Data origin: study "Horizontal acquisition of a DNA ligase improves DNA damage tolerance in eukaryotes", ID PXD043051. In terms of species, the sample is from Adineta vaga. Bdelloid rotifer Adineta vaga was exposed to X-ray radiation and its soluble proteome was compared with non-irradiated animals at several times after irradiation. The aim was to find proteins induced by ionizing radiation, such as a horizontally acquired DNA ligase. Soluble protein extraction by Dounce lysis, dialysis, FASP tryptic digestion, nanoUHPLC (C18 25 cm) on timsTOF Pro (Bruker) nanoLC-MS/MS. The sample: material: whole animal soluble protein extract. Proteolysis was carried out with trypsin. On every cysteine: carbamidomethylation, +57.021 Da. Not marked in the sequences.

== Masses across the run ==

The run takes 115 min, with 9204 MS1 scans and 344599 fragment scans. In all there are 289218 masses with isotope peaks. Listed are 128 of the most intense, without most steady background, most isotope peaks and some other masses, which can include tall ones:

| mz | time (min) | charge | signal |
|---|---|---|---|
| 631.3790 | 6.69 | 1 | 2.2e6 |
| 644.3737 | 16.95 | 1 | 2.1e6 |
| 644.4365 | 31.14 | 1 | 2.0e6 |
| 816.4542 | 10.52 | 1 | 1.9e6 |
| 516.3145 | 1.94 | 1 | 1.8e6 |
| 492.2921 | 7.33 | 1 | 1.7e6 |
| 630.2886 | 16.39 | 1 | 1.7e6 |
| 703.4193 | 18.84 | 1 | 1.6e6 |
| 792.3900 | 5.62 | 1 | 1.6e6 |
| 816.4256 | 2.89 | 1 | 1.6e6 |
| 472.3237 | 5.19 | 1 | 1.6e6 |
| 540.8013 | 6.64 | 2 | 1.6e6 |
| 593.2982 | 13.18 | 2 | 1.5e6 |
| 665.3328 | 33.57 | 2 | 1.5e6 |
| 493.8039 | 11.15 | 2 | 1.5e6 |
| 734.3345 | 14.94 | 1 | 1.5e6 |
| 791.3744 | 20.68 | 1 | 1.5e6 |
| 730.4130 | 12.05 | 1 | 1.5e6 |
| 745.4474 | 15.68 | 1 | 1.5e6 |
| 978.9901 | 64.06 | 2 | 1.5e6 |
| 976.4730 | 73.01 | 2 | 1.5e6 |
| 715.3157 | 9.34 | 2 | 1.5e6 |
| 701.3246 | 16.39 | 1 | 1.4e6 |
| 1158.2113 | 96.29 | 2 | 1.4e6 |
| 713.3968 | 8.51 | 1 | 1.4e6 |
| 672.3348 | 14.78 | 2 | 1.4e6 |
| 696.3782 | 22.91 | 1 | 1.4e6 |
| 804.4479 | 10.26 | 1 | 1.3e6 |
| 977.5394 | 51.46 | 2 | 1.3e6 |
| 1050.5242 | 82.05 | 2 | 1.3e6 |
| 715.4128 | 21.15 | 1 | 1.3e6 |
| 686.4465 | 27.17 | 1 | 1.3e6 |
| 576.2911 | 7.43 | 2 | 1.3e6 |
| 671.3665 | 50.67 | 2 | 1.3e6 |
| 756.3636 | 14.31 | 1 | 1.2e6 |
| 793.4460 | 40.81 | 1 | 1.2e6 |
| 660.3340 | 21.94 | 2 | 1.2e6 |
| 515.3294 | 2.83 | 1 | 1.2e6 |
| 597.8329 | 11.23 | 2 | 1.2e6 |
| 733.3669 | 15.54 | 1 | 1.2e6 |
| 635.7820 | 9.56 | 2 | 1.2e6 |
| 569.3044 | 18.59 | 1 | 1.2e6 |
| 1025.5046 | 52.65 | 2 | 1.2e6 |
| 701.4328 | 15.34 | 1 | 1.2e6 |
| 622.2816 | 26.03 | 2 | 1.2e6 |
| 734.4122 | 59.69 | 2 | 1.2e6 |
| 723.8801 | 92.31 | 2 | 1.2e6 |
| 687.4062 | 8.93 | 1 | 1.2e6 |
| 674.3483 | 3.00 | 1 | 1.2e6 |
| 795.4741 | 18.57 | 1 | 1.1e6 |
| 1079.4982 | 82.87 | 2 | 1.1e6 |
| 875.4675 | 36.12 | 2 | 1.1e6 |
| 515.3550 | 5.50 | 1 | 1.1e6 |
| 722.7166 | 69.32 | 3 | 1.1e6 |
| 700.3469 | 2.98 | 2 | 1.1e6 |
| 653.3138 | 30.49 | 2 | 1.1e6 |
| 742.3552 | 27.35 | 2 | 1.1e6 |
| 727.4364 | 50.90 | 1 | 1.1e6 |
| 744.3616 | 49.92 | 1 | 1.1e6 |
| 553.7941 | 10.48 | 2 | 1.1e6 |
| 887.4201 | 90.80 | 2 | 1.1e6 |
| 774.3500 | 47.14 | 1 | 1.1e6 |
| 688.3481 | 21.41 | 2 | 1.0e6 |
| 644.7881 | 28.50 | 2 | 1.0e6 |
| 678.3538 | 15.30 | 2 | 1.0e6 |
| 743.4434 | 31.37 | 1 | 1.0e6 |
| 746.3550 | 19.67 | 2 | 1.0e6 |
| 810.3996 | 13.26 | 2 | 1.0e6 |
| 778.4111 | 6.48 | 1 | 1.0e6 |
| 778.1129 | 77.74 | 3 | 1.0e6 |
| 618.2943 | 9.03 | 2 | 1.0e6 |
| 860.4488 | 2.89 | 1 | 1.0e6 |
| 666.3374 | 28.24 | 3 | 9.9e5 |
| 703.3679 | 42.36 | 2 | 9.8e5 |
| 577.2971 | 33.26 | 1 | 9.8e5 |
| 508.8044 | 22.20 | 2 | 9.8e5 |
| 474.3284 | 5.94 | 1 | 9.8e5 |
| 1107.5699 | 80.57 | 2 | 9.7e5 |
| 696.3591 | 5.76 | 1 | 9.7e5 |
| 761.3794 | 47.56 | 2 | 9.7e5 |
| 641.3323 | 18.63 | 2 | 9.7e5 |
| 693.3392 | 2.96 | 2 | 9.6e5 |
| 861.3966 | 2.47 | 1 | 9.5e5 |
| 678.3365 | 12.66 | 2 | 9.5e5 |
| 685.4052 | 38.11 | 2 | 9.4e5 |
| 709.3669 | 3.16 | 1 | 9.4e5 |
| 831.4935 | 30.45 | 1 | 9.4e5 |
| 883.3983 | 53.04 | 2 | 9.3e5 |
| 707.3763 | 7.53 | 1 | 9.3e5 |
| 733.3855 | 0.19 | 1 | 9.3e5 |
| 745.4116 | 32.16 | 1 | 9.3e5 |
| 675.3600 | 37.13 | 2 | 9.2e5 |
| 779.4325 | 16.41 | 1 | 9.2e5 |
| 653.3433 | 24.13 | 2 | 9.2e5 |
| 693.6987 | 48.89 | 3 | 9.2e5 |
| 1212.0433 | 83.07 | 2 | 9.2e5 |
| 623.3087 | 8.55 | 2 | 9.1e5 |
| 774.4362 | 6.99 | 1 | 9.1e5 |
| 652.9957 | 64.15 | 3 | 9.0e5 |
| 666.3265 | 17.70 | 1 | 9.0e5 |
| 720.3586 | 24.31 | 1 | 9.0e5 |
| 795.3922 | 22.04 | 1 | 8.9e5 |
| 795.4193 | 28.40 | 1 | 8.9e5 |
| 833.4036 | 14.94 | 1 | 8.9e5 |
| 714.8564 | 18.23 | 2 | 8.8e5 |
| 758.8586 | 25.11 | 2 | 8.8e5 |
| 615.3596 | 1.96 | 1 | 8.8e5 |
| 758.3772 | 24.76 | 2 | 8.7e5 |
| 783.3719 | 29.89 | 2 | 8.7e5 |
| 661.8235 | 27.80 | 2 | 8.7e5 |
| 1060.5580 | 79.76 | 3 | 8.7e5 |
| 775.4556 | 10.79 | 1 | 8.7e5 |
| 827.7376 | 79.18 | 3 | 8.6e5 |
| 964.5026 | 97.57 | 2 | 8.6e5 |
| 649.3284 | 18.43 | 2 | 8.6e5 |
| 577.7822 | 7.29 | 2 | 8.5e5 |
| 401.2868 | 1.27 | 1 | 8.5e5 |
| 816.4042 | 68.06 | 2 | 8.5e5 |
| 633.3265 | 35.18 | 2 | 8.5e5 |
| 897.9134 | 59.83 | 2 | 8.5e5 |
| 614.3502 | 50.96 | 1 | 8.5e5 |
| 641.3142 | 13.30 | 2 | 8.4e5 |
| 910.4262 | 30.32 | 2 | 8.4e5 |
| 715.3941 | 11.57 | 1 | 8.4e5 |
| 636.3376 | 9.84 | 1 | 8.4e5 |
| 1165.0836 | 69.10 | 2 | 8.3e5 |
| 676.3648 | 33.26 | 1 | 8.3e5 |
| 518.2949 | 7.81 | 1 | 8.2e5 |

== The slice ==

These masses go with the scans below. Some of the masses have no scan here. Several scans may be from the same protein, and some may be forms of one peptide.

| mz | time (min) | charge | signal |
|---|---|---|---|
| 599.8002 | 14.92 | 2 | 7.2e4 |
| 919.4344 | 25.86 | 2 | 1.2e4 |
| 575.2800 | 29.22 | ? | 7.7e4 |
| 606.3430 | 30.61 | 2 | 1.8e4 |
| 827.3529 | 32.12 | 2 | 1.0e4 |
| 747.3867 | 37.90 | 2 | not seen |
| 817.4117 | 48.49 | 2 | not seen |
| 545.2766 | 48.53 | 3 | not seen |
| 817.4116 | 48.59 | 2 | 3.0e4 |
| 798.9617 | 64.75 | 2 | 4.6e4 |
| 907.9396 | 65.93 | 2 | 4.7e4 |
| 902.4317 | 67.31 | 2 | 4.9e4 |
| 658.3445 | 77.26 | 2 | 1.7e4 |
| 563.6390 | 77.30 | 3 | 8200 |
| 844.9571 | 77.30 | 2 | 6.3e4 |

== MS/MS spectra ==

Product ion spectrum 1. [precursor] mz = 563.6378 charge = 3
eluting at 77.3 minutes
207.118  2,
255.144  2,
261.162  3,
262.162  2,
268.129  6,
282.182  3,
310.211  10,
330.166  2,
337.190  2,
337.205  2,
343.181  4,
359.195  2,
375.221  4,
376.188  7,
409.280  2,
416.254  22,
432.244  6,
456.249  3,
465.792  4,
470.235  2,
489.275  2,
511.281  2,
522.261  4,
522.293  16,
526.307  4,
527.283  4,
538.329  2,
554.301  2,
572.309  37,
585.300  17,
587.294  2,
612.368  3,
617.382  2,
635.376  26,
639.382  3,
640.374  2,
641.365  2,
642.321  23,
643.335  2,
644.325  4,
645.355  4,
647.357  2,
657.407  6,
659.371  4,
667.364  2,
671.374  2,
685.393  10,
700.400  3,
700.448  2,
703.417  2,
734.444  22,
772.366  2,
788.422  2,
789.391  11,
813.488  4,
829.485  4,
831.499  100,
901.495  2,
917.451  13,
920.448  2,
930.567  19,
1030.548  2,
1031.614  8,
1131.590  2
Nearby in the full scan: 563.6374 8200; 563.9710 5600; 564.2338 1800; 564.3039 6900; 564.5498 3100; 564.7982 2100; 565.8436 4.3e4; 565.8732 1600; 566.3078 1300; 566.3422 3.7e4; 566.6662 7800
Interpretation: LFIPSTIGAFGPESPR - secure
From: L-threonine 3-dehydrogenase, mitochondrial (JYZ213_LOCUS32070, A0A815DFY0, Adineta steineri)
Annotation: y2-NH3 255.144, b2 261.162, y4-H2O 470.235, y5 585.300, b6-H2O 641.365, y6 642.321, b6 659.371, y7-NH3 772.366, y15++ 788.422, y7 789.391, b8 829.485, y9 917.451, y10 1030.548, y11 1131.590

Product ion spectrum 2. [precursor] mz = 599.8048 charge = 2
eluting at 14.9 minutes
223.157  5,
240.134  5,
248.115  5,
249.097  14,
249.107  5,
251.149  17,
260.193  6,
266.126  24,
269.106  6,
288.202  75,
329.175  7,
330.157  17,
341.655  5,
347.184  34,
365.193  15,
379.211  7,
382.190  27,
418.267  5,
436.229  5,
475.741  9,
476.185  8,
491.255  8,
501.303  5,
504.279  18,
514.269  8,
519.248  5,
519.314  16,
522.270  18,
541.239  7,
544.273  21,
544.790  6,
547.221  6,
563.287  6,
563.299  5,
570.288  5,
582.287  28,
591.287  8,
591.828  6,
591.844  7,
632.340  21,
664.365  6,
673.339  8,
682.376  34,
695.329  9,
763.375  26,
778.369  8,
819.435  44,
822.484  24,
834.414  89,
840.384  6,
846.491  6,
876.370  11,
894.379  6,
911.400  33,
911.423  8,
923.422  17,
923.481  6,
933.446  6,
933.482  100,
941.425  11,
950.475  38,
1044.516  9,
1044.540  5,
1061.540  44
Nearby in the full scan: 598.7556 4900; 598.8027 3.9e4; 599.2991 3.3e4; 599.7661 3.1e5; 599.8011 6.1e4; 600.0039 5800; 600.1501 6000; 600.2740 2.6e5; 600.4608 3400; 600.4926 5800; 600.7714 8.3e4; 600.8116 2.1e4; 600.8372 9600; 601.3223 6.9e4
Interpretation: HQVAMQTDIR - secure
From: Uncharacterized protein (XAT740_LOCUS17544, A0A814MZE0, Adineta ricciae)
Annotation: b2-H2O 248.115, b2-NH3 249.097, b2 266.126, y2 288.202, b3-H2O 347.184, b3 365.193, y6++ 382.190, b4 436.229, y4 504.279, y9-H2O++ 522.270, precursor-NH3++ 591.287, y5 632.340, b6 695.329, y6 763.375, b7-H2O 778.369, y7 834.414, b8-NH3 894.379, b8 911.400, y8 933.482, y9-NH3 1044.516, y9 1061.540

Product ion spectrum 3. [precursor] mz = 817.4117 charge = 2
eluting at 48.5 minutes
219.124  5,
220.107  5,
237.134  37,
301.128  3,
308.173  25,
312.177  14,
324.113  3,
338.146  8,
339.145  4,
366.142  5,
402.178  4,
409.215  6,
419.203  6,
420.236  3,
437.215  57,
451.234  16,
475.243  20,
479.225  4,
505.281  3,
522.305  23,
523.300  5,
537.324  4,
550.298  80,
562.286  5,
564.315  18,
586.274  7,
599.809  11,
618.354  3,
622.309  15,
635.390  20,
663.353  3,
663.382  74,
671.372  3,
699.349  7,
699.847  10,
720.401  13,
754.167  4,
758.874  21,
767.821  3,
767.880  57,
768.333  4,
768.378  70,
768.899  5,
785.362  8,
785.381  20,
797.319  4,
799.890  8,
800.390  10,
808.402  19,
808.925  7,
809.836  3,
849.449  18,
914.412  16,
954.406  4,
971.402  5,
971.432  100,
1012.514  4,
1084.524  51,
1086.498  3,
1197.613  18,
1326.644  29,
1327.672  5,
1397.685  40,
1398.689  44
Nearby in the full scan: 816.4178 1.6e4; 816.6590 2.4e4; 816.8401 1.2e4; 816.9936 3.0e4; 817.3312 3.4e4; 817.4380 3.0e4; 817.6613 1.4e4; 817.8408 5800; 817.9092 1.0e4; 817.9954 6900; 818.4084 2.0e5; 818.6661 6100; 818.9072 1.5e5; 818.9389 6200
Interpretation: VHAELLGEYFFH[Oxidation]R - uncertain
From: L-threonine 3-dehydrogenase, mitochondrial (JYZ213_LOCUS32070, A0A815DFY0, Adineta steineri), if the peptide is right
Annotation: b2-H2O 219.124, b2 237.134, internal FH[Oxidation] 301.128, b3 308.173, internal HAE 338.146, b4-H2O 419.203, b4 437.215, internal HAEL 451.234, y3 475.243, a5 522.305, b5 550.298, y4 622.309, a6 635.390, b6 663.382, y11++ 699.349, y11++ M+1 699.847, b7 720.401, y12-H2O++ 758.874, y12++ 767.880, y12++ M+1 768.378, y5 785.381, precursor-H2O++ 808.402, b8 849.449, y6 914.412, y7-NH3 954.406, y7 971.432, b9 1012.514, y8 1084.524, y9 1197.613, y10 1326.644, y11 1397.685, y11 M+1 1398.689

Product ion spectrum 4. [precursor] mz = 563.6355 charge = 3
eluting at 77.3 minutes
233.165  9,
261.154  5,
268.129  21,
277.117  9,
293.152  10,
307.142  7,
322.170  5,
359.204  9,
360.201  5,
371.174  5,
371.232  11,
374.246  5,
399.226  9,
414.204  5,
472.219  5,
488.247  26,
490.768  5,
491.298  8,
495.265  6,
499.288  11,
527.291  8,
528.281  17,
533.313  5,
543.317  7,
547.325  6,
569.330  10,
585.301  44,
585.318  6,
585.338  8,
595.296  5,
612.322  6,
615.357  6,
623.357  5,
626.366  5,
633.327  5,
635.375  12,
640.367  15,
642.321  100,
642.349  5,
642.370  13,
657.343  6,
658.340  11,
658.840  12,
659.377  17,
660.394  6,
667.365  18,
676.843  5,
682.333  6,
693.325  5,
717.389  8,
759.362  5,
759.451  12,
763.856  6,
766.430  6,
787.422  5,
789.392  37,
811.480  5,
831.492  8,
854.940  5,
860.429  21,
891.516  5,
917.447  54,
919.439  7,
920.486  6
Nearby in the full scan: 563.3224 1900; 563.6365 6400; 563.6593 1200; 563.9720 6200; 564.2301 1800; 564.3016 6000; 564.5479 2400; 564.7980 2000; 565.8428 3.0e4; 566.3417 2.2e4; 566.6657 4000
The same precursor as scan 1 and at about the same time. Shared peaks include that scan's b6, y5, y6, y7 and y9.
Interpretation: LFIPSTIGAFGPESPR - secure
From: L-threonine 3-dehydrogenase, mitochondrial (JYZ213_LOCUS32070, A0A815DFY0, Adineta steineri)
Annotation: a2 233.165, y5++ 293.152, y3 359.204, b3 374.246, internal IPST 399.226, y4 488.247, y5 585.301, y6 642.321, y13++ 658.340, y13++ M+1 658.840, b6 659.377, y7 789.392, b8-H2O 811.480, y8 860.429, y9 917.447

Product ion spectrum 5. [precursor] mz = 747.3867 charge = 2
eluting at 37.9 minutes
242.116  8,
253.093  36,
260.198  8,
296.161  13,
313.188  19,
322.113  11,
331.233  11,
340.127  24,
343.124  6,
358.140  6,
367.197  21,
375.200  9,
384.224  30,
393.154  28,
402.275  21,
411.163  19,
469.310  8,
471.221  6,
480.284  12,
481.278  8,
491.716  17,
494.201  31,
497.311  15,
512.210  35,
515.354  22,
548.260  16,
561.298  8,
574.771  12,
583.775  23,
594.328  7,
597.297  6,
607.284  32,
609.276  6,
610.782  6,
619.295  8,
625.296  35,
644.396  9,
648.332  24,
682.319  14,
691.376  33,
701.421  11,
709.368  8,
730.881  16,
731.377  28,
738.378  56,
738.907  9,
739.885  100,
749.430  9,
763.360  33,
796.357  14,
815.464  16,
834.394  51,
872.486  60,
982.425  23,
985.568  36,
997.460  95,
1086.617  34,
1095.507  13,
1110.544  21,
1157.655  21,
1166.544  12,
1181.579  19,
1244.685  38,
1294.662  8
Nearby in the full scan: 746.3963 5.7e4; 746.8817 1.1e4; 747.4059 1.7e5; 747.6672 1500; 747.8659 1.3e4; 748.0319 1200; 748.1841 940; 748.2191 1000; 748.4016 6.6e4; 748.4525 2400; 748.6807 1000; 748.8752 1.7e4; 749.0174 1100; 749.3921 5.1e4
Interpretation: QALAIYADSSVNNK - secure
From: a variant or close relative of Uncharacterized protein (XAT740_LOCUS17544, A0A814MZE0, Adineta ricciae)
Annotation: b3-NH3 296.161, b3 313.188, b4-NH3 367.197, y3 375.200, b4 384.224, b5-NH3 480.284, b5 497.311, y5 561.298, y6 648.332, precursor-H2O++ 738.378, y7 763.360, y8 834.394, y9 997.460, y10 1110.544, y11 1181.579, y12 1294.662

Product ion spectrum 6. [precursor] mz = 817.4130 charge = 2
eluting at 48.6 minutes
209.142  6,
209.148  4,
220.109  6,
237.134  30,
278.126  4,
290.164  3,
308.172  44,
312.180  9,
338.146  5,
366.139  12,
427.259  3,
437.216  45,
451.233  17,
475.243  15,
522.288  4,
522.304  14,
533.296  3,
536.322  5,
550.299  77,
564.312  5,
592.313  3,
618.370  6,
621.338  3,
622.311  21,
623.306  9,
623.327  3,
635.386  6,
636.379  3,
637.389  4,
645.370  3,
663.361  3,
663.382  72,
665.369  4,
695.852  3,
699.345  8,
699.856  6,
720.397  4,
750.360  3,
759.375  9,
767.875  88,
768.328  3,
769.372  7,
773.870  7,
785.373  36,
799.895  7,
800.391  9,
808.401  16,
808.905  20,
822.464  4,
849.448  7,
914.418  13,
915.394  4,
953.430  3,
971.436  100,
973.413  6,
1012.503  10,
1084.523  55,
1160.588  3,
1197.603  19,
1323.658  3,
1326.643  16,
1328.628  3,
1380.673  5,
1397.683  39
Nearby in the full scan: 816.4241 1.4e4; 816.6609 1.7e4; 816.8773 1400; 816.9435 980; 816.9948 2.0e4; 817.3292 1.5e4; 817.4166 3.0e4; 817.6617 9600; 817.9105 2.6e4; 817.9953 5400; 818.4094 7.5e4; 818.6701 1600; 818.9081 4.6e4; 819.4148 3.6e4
Interpretation: VHAELLGEYFFH[Oxidation]R - uncertain
From: L-threonine 3-dehydrogenase, mitochondrial (JYZ213_LOCUS32070, A0A815DFY0, Adineta steineri), if the peptide is right
Annotation: a2 209.142, b2 237.134, b3-H2O 290.164, b3 308.172, internal HAE 338.146, b4 437.216, internal HAEL 451.233, y3 475.243, a5 522.304, b5 550.299, y4 622.311, a6 635.386, b6-H2O 645.370, b6 663.382, y11++ 699.345, b7 720.397, y12++ 767.875, y5 785.373, precursor-H2O++ 808.401, precursor-NH3++ 808.905, b8 849.448, y6 914.418, y7-H2O 953.430, y7 971.436, b9 1012.503, y8 1084.523, y9 1197.603, y10 1326.643, y11-NH3 1380.673, y11 1397.683

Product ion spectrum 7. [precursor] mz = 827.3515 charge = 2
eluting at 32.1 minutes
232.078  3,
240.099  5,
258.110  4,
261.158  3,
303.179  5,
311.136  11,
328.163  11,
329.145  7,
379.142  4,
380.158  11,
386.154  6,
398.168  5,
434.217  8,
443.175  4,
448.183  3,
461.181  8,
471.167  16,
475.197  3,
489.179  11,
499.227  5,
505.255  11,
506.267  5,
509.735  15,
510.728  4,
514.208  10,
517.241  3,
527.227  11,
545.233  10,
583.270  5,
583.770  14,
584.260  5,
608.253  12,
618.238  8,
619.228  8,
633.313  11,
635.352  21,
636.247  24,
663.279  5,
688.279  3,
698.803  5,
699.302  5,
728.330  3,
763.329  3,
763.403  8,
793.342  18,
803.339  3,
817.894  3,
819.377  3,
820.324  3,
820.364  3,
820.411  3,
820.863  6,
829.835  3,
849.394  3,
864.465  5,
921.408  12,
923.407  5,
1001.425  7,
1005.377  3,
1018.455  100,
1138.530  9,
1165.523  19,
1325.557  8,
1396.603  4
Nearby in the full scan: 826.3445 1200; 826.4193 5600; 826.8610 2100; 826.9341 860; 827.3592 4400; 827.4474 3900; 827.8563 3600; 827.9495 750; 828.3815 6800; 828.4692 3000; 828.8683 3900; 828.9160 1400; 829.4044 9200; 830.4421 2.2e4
Interpretation: EQACFPQCQAMQR - secure
From: Uncharacterized protein (XAT740_LOCUS17544, A0A814MZE0, Adineta ricciae)
Annotation: internal AC 232.078, b2-H2O 240.099, b2 258.110, y2 303.179, b3-H2O 311.136, b3 329.145, internal ACF 379.142, y3 434.217, a4 461.181, b4-H2O 471.167, b4 489.179, y4 505.255, y8++ 509.735, internal PQCQ 514.208, y9++ 583.270, a5 608.253, b5-H2O 618.238, b5-NH3 619.228, y5 633.313, b5 636.247, y10++ 663.279, y11++ 698.803, y11++ M+1 699.302, y6 793.342, y7 921.408, y8-NH3 1001.425, y8 1018.455, y9 1165.523, y10 1325.557, y11 1396.603

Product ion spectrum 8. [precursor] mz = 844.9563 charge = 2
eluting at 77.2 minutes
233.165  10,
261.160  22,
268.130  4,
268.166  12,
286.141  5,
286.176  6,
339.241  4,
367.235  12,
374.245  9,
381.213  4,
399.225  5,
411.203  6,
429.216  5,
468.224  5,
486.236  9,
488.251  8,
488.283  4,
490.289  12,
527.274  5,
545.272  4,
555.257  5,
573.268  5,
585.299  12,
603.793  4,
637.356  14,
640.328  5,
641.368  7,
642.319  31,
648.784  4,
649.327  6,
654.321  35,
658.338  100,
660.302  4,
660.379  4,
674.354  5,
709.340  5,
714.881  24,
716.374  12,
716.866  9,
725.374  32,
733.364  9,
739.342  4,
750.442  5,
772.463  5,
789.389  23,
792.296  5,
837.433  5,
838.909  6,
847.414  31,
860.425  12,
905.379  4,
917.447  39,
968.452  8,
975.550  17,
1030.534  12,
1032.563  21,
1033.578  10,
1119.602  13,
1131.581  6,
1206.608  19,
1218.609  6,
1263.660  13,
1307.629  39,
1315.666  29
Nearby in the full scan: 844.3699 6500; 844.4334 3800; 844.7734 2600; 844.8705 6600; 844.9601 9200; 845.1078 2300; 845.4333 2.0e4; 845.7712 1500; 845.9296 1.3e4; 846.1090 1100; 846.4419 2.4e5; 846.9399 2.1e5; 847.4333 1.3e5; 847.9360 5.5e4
Same neutral mass as scan 1, at another charge and at about the same time. Recurring here: scan 1's b2, y5, y6, y7, y9, y10 and y11.
Interpretation: LFIPSTIGAFGPESPR - secure
From: L-threonine 3-dehydrogenase, mitochondrial (JYZ213_LOCUS32070, A0A815DFY0, Adineta steineri)
Annotation: a2 233.165, b2 261.160, internal PST-H2O 268.130, internal PST 286.141, b3 374.245, internal IPST 399.225, y4 488.251, y5 585.299, b6-H2O 641.368, y6 642.319, y13-H2O++ 649.327, y13++ 658.338, y14++ 714.881, b7 772.463, y7 789.389, y8 860.425, y9 917.447, y10 1030.534, y11 1131.581, y12 1218.609, y13 1315.666

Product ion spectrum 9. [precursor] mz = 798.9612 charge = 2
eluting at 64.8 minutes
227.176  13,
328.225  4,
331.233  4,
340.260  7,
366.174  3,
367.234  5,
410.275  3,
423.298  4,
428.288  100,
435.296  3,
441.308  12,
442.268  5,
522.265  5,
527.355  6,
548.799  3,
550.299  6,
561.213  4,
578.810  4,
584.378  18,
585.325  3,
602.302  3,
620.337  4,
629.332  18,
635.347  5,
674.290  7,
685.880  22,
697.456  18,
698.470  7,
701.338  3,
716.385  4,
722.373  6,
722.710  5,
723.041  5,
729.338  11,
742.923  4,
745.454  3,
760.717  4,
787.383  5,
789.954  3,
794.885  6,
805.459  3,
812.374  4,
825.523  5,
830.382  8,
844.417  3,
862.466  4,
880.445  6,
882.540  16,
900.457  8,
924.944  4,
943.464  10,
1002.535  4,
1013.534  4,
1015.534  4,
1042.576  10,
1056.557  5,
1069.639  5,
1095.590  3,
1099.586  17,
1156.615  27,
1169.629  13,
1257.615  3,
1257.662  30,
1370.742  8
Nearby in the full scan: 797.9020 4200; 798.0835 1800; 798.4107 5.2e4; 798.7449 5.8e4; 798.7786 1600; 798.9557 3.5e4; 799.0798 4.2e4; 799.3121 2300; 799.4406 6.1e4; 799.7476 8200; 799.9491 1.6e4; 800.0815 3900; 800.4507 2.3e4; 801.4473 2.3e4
Interpretation: ILITGGCGQLGVPLAK - secure
From: L-threonine 3-dehydrogenase, mitochondrial (JYZ213_LOCUS32070, A0A815DFY0, Adineta steineri)
Annotation: b2 227.176, internal LIT 328.225, y3 331.233, b3 340.260, internal LGVP 367.234, y4-H2O 410.275, b4-H2O 423.298, y4 428.288, b4 441.308, y5 527.355, y11++ 550.299, y12++ 578.810, y6 584.378, y13-H2O++ 620.337, y13++ 629.332, y14++ 685.880, y7 697.456, precursor-H2O++ 789.954, y8 825.523, y9 882.540, b9 900.457, b10 1013.534, y10 1042.576, y11 1099.586, y12 1156.615, b12 1169.629, y13 1257.662, y14 1370.742
Looks chimeric with: LDHGVLAVGYGTDSGKDYWLVK, charge 3, m/z 798.41; its peaks: b3 366.174, b5 522.265, b6 635.347, b8 805.459, y9 1095.590

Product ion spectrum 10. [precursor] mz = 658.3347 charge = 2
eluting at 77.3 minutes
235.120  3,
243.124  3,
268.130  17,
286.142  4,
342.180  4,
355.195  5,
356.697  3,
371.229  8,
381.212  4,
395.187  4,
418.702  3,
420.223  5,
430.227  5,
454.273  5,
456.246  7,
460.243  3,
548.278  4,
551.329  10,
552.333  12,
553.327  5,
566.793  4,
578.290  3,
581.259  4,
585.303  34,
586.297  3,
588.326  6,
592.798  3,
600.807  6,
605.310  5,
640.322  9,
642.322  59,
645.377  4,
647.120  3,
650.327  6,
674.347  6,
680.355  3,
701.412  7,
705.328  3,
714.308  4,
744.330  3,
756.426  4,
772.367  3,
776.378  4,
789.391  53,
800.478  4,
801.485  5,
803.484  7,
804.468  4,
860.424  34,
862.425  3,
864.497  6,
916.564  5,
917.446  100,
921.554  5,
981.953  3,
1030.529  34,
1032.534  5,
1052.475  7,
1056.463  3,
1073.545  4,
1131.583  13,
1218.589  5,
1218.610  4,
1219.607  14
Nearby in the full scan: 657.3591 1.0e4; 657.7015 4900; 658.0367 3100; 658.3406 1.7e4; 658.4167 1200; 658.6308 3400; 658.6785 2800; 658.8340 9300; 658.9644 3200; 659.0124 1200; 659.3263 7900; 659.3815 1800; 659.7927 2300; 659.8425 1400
Against scan 4, this peptide measures about 373.23 Da lighter. Recurring here: scan 4's y5, y6, y7, y8 and y9. Moved by the same mass: that scan's b6 to 286.142 (b3 here).
Interpretation: PSTIGAFGPESPR - secure
From: L-threonine 3-dehydrogenase, mitochondrial (JYZ213_LOCUS32070, A0A815DFY0, Adineta steineri)
Annotation: b3-H2O 268.130, b3 286.142, y3-NH3 342.180, b4-H2O 381.212, b5 456.246, y5 585.303, y12-H2O++ 600.807, y6 642.322, b7 674.347, y7-NH3 772.367, y7 789.391, y8 860.424, y9 917.446, y10 1030.529, y11 1131.583, y12 1218.610

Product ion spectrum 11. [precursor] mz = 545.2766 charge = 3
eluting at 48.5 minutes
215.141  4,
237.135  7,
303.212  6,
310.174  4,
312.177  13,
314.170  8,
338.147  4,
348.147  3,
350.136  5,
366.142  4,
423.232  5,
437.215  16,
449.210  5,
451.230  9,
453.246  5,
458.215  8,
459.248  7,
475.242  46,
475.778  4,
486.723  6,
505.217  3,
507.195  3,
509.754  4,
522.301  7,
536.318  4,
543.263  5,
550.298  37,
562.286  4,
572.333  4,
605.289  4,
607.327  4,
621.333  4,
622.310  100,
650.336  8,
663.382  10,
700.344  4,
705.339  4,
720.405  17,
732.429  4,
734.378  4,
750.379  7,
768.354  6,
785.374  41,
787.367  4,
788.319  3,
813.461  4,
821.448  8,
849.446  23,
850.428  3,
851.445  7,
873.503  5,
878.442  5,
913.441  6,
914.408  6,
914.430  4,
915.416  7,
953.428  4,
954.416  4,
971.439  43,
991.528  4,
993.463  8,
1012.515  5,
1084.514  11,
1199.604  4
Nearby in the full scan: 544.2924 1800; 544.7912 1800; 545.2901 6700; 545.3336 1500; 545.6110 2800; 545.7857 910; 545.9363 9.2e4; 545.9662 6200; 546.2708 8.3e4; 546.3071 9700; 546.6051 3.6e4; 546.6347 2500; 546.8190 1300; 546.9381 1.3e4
Interpretation: VHAELLGEYFFH[Oxidation]R - outside chance
From: L-threonine 3-dehydrogenase, mitochondrial (JYZ213_LOCUS32070, A0A815DFY0, Adineta steineri), if the peptide is right
Annotation: b2 237.135, internal AEL 314.170, internal HAE 338.147, internal GEY 350.136, b4 437.215, internal HAEL 451.230, y3-NH3 458.215, y3 475.242, a5 522.301, b5 550.298, y4-NH3 605.289, y4 622.310, b6 663.382, b7 720.405, y5-NH3 768.354, y5 785.374, a8 821.448, b8 849.446, y6 914.408, y7-H2O 953.428, y7-NH3 954.416, y7 971.439, b9 1012.515, y8 1084.514

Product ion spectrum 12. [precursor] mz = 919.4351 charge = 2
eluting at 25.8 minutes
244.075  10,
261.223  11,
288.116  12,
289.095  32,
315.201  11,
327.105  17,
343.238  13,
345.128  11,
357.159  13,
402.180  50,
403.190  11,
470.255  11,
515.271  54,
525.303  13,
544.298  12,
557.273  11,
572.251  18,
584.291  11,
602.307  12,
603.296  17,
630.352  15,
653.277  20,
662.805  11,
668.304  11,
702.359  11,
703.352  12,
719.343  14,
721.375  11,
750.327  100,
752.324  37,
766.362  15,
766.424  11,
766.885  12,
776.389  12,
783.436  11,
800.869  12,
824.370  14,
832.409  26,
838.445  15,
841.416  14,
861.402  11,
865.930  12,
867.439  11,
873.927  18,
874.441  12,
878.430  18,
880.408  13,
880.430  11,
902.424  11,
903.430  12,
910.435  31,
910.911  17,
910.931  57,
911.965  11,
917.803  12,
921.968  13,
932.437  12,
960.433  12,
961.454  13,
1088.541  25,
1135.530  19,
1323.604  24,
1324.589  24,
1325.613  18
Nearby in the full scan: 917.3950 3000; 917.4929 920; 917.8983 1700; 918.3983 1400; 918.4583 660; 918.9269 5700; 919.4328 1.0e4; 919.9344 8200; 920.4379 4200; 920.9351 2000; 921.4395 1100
Interpretation: CQLLSTQEKPSCVCK - secure
From: Uncharacterized protein (XAT740_LOCUS17544, A0A814MZE0, Adineta ricciae)
Annotation: b2 289.095, b3 402.180, b4 515.271, b5-H2O 584.291, b5 602.307, y5 653.277, b6 703.352, y6 750.327, b13++ 766.362, y13-NH3++ 766.885, y7-NH3 861.402, y7 878.430, precursor-H2O++ 910.435, precursor-NH3++ 910.911, precursor-H2O++ M+1 910.931, b8 960.433, b9 1088.541, y9 1135.530, y11 1323.604

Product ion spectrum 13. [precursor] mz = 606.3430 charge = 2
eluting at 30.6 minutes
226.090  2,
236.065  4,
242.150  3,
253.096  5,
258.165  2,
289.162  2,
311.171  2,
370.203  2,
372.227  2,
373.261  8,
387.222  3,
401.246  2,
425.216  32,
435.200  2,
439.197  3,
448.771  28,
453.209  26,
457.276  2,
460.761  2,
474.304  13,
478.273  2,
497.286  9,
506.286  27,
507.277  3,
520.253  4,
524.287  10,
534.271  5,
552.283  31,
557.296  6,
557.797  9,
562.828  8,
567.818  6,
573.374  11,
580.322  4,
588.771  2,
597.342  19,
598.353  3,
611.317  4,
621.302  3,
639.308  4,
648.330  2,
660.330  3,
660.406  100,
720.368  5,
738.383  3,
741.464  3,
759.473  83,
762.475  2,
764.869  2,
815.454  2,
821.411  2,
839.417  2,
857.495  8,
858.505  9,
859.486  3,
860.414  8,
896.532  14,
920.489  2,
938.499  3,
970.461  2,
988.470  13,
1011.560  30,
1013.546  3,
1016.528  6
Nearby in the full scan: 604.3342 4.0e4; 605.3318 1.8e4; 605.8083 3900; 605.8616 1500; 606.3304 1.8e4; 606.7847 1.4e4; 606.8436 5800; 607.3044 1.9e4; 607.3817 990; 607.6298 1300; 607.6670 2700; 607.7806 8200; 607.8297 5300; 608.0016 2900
Interpretation: SLHDVSKAAKR - outside chance or SLDHVSKAAKR - outside chance
From: diacylglycerol kinase (ATP) (XAT740_LOCUS40716, A0A815UHV5, Adineta ricciae), if the peptide is right
Annotation, taking the likeliest candidate: b4-H2O 435.200, b4 453.209, y9-H2O++ 497.286, y9++ 506.286, b5-H2O 534.271, b5 552.283, y10++ 562.828, y5 573.374, precursor-H2O++ 597.342, b6-H2O 621.302, b6 639.308, y6 660.406, y7-H2O 741.464, y7 759.473, b8-NH3 821.411, y8-NH3 857.495, y9 1011.560

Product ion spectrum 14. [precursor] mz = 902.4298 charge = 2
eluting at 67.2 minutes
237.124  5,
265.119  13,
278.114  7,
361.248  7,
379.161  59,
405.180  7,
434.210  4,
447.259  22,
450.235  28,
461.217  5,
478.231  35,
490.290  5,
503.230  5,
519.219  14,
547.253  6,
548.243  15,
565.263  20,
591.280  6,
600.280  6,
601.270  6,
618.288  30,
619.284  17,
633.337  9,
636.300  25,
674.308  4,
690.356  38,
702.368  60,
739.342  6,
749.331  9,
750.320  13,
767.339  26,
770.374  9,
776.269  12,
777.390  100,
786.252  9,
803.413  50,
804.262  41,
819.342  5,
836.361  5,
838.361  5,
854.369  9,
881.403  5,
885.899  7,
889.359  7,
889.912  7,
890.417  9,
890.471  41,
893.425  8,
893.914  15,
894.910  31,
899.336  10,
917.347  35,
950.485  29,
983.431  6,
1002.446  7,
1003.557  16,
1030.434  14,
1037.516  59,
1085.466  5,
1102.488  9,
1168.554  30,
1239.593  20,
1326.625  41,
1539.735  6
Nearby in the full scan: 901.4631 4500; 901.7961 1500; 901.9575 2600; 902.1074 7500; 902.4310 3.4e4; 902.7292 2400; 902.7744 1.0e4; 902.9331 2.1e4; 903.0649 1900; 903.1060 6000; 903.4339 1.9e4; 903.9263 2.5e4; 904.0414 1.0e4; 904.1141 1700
Interpretation: TYNVSAMSFTPDELTK - secure
From: L-threonine 3-dehydrogenase, mitochondrial (JYZ213_LOCUS32070, A0A815DFY0, Adineta steineri)
Annotation: a2 237.124, b2 265.119, internal YN 278.114, y3 361.248, b3 379.161, a4 450.235, b4 478.231, y4 490.290, b5-H2O 547.253, b5 565.263, b6-H2O 618.288, b6 636.300, y6 702.368, a7 739.342, b7-H2O 749.331, b7-NH3 750.320, b7 767.339, y14++ 770.374, y7 803.413, b8-H2O 836.361, b8 854.369, precursor-H2O++ 893.425, precursor-NH3++ 893.914, y8 950.485, b9-H2O 983.431, y9 1037.516, b10-NH3 1085.466, b10 1102.488, y10 1168.554, y11 1239.593, y12 1326.625, y14 1539.735

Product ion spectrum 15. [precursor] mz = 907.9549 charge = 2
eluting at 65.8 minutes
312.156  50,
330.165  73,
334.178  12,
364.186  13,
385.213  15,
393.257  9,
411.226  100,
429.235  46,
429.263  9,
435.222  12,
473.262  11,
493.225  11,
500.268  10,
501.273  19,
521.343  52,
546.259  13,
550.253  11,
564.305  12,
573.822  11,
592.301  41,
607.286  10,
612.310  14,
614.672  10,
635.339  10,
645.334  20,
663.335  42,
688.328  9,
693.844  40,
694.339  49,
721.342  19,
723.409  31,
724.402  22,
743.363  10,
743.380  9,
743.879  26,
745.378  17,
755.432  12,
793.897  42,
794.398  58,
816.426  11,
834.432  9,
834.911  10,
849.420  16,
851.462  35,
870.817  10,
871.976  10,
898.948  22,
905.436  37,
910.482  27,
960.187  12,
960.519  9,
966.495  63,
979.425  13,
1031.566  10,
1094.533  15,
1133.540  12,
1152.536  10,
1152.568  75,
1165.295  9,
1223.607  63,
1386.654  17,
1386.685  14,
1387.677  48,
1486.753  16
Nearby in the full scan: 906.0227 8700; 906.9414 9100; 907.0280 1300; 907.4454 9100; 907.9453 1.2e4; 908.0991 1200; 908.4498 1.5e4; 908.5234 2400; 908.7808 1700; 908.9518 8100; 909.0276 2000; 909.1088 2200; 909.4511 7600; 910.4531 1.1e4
Interpretation: DITVYAWDQSDKFVK - secure
From: Calcyclin-binding protein (EDS130_LOCUS42064, A0A815SLK8, Adineta ricciae)
Annotation: b3-H2O 312.156, b3 330.165, internal VYA 334.178, internal TVY 364.186, y3 393.257, b4-H2O 411.226, b4 429.235, internal TVYA 435.222, y4 521.343, a5 564.305, b5 592.301, y10++ 612.310, a6 635.339, b6-H2O 645.334, b6 663.335, y11++ 693.844, y6 723.409, y12++ 743.380, y13++ 793.897, y13++ M+1 794.398, y7-NH3 834.432, b14++ 834.911, b7 849.420, y7 851.462, precursor-H2O++ 898.948, y8 966.495, y9 1152.568, y10 1223.607, y11 1386.654

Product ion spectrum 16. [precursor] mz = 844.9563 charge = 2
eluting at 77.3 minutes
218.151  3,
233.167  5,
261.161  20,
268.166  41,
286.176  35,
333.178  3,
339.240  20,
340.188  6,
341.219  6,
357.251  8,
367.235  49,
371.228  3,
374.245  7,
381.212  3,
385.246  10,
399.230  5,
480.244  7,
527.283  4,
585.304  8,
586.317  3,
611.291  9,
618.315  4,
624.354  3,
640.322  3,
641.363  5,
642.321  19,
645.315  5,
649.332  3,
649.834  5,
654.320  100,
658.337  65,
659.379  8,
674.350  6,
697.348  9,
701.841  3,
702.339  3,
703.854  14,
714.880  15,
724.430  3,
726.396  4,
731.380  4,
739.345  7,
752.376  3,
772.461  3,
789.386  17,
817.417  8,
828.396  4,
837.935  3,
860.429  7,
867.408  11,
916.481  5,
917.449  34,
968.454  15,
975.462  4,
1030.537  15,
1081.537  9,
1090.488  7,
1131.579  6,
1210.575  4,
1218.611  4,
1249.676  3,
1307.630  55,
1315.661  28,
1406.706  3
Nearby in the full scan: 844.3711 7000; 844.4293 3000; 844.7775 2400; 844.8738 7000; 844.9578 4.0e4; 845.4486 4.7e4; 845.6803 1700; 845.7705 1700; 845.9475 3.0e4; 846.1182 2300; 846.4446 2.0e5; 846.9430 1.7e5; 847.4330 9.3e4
Same precursor as scan 8 and at about the same time. The peaks in common include scan 8's y8, y9, y10, y11, y12, y13, y13++ and y14++.
Interpretation: LFIPSTIGAFGPESPR - secure
From: L-threonine 3-dehydrogenase, mitochondrial (JYZ213_LOCUS32070, A0A815DFY0, Adineta steineri)
Annotation: a2 233.167, b2 261.161, b3 374.245, internal PSTIGA 527.283, y5 585.304, b6-H2O 641.363, y6 642.321, y13-H2O++ 649.332, y13-H2O++ M+1 649.834, y13++ 658.337, b6 659.379, y14++ 714.880, b7 772.461, y7 789.386, y8 860.429, y9 917.449, y10 1030.537, y11 1131.579, y12 1218.611, y13 1315.661

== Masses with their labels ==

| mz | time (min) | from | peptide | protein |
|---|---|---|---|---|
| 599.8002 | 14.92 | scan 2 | HQVAMQTDIR | Uncharacterized protein (A0A814MZE0) |
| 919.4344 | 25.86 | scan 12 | CQLLSTQEKPSCVCK | Uncharacterized protein (A0A814MZE0) |
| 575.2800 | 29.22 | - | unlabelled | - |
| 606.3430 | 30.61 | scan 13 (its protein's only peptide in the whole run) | SLHDVSKAAKR (only a guess) | diacylglycerol kinase (ATP) (A0A815UHV5), if the peptide is right (rests on one peptide) |
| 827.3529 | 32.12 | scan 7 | EQACFPQCQAMQR | Uncharacterized protein (A0A814MZE0) |
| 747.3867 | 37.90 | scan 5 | QALAIYADSSVNNK | a variant or close relative of Uncharacterized protein (A0A814MZE0) |
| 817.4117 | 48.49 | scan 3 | VHAELLGEYFFH[Oxidation]R (only a guess) | L-threonine 3-dehydrogenase, mitochondrial (A0A815DFY0), if the peptide is right |
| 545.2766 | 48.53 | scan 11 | VHAELLGEYFFH[Oxidation]R (only a guess) | L-threonine 3-dehydrogenase, mitochondrial (A0A815DFY0), if the peptide is right |
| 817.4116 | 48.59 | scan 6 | VHAELLGEYFFH[Oxidation]R (uncertain) | L-threonine 3-dehydrogenase, mitochondrial (A0A815DFY0), if the peptide is right |
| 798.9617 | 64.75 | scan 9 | ILITGGCGQLGVPLAK | L-threonine 3-dehydrogenase, mitochondrial (A0A815DFY0) |
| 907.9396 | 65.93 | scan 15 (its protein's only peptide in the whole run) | DITVYAWDQSDKFVK | Calcyclin-binding protein (A0A815SLK8) (rests on one peptide) |
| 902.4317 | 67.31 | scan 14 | TYNVSAMSFTPDELTK | L-threonine 3-dehydrogenase, mitochondrial (A0A815DFY0) |
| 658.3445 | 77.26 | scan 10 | PSTIGAFGPESPR | L-threonine 3-dehydrogenase, mitochondrial (A0A815DFY0) |
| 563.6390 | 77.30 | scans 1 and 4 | LFIPSTIGAFGPESPR | L-threonine 3-dehydrogenase, mitochondrial (A0A815DFY0) |
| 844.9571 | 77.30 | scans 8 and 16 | LFIPSTIGAFGPESPR | L-threonine 3-dehydrogenase, mitochondrial (A0A815DFY0) |

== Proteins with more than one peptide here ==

- Scans 1, 4, 8, 9, 10, 14 and 16: 4 peptides of L-threonine 3-dehydrogenase, mitochondrial (JYZ213_LOCUS32070, A0A815DFY0, Adineta steineri). These scans cover residues 27-42, 134-149 and 259-274 of its 337 residues. Scans 3, 6 and 11 may belong here too.
- Scans 2, 5, 7 and 12: 4 peptides of Uncharacterized protein (XAT740_LOCUS17544, A0A814MZE0, Adineta ricciae) or of its close relatives.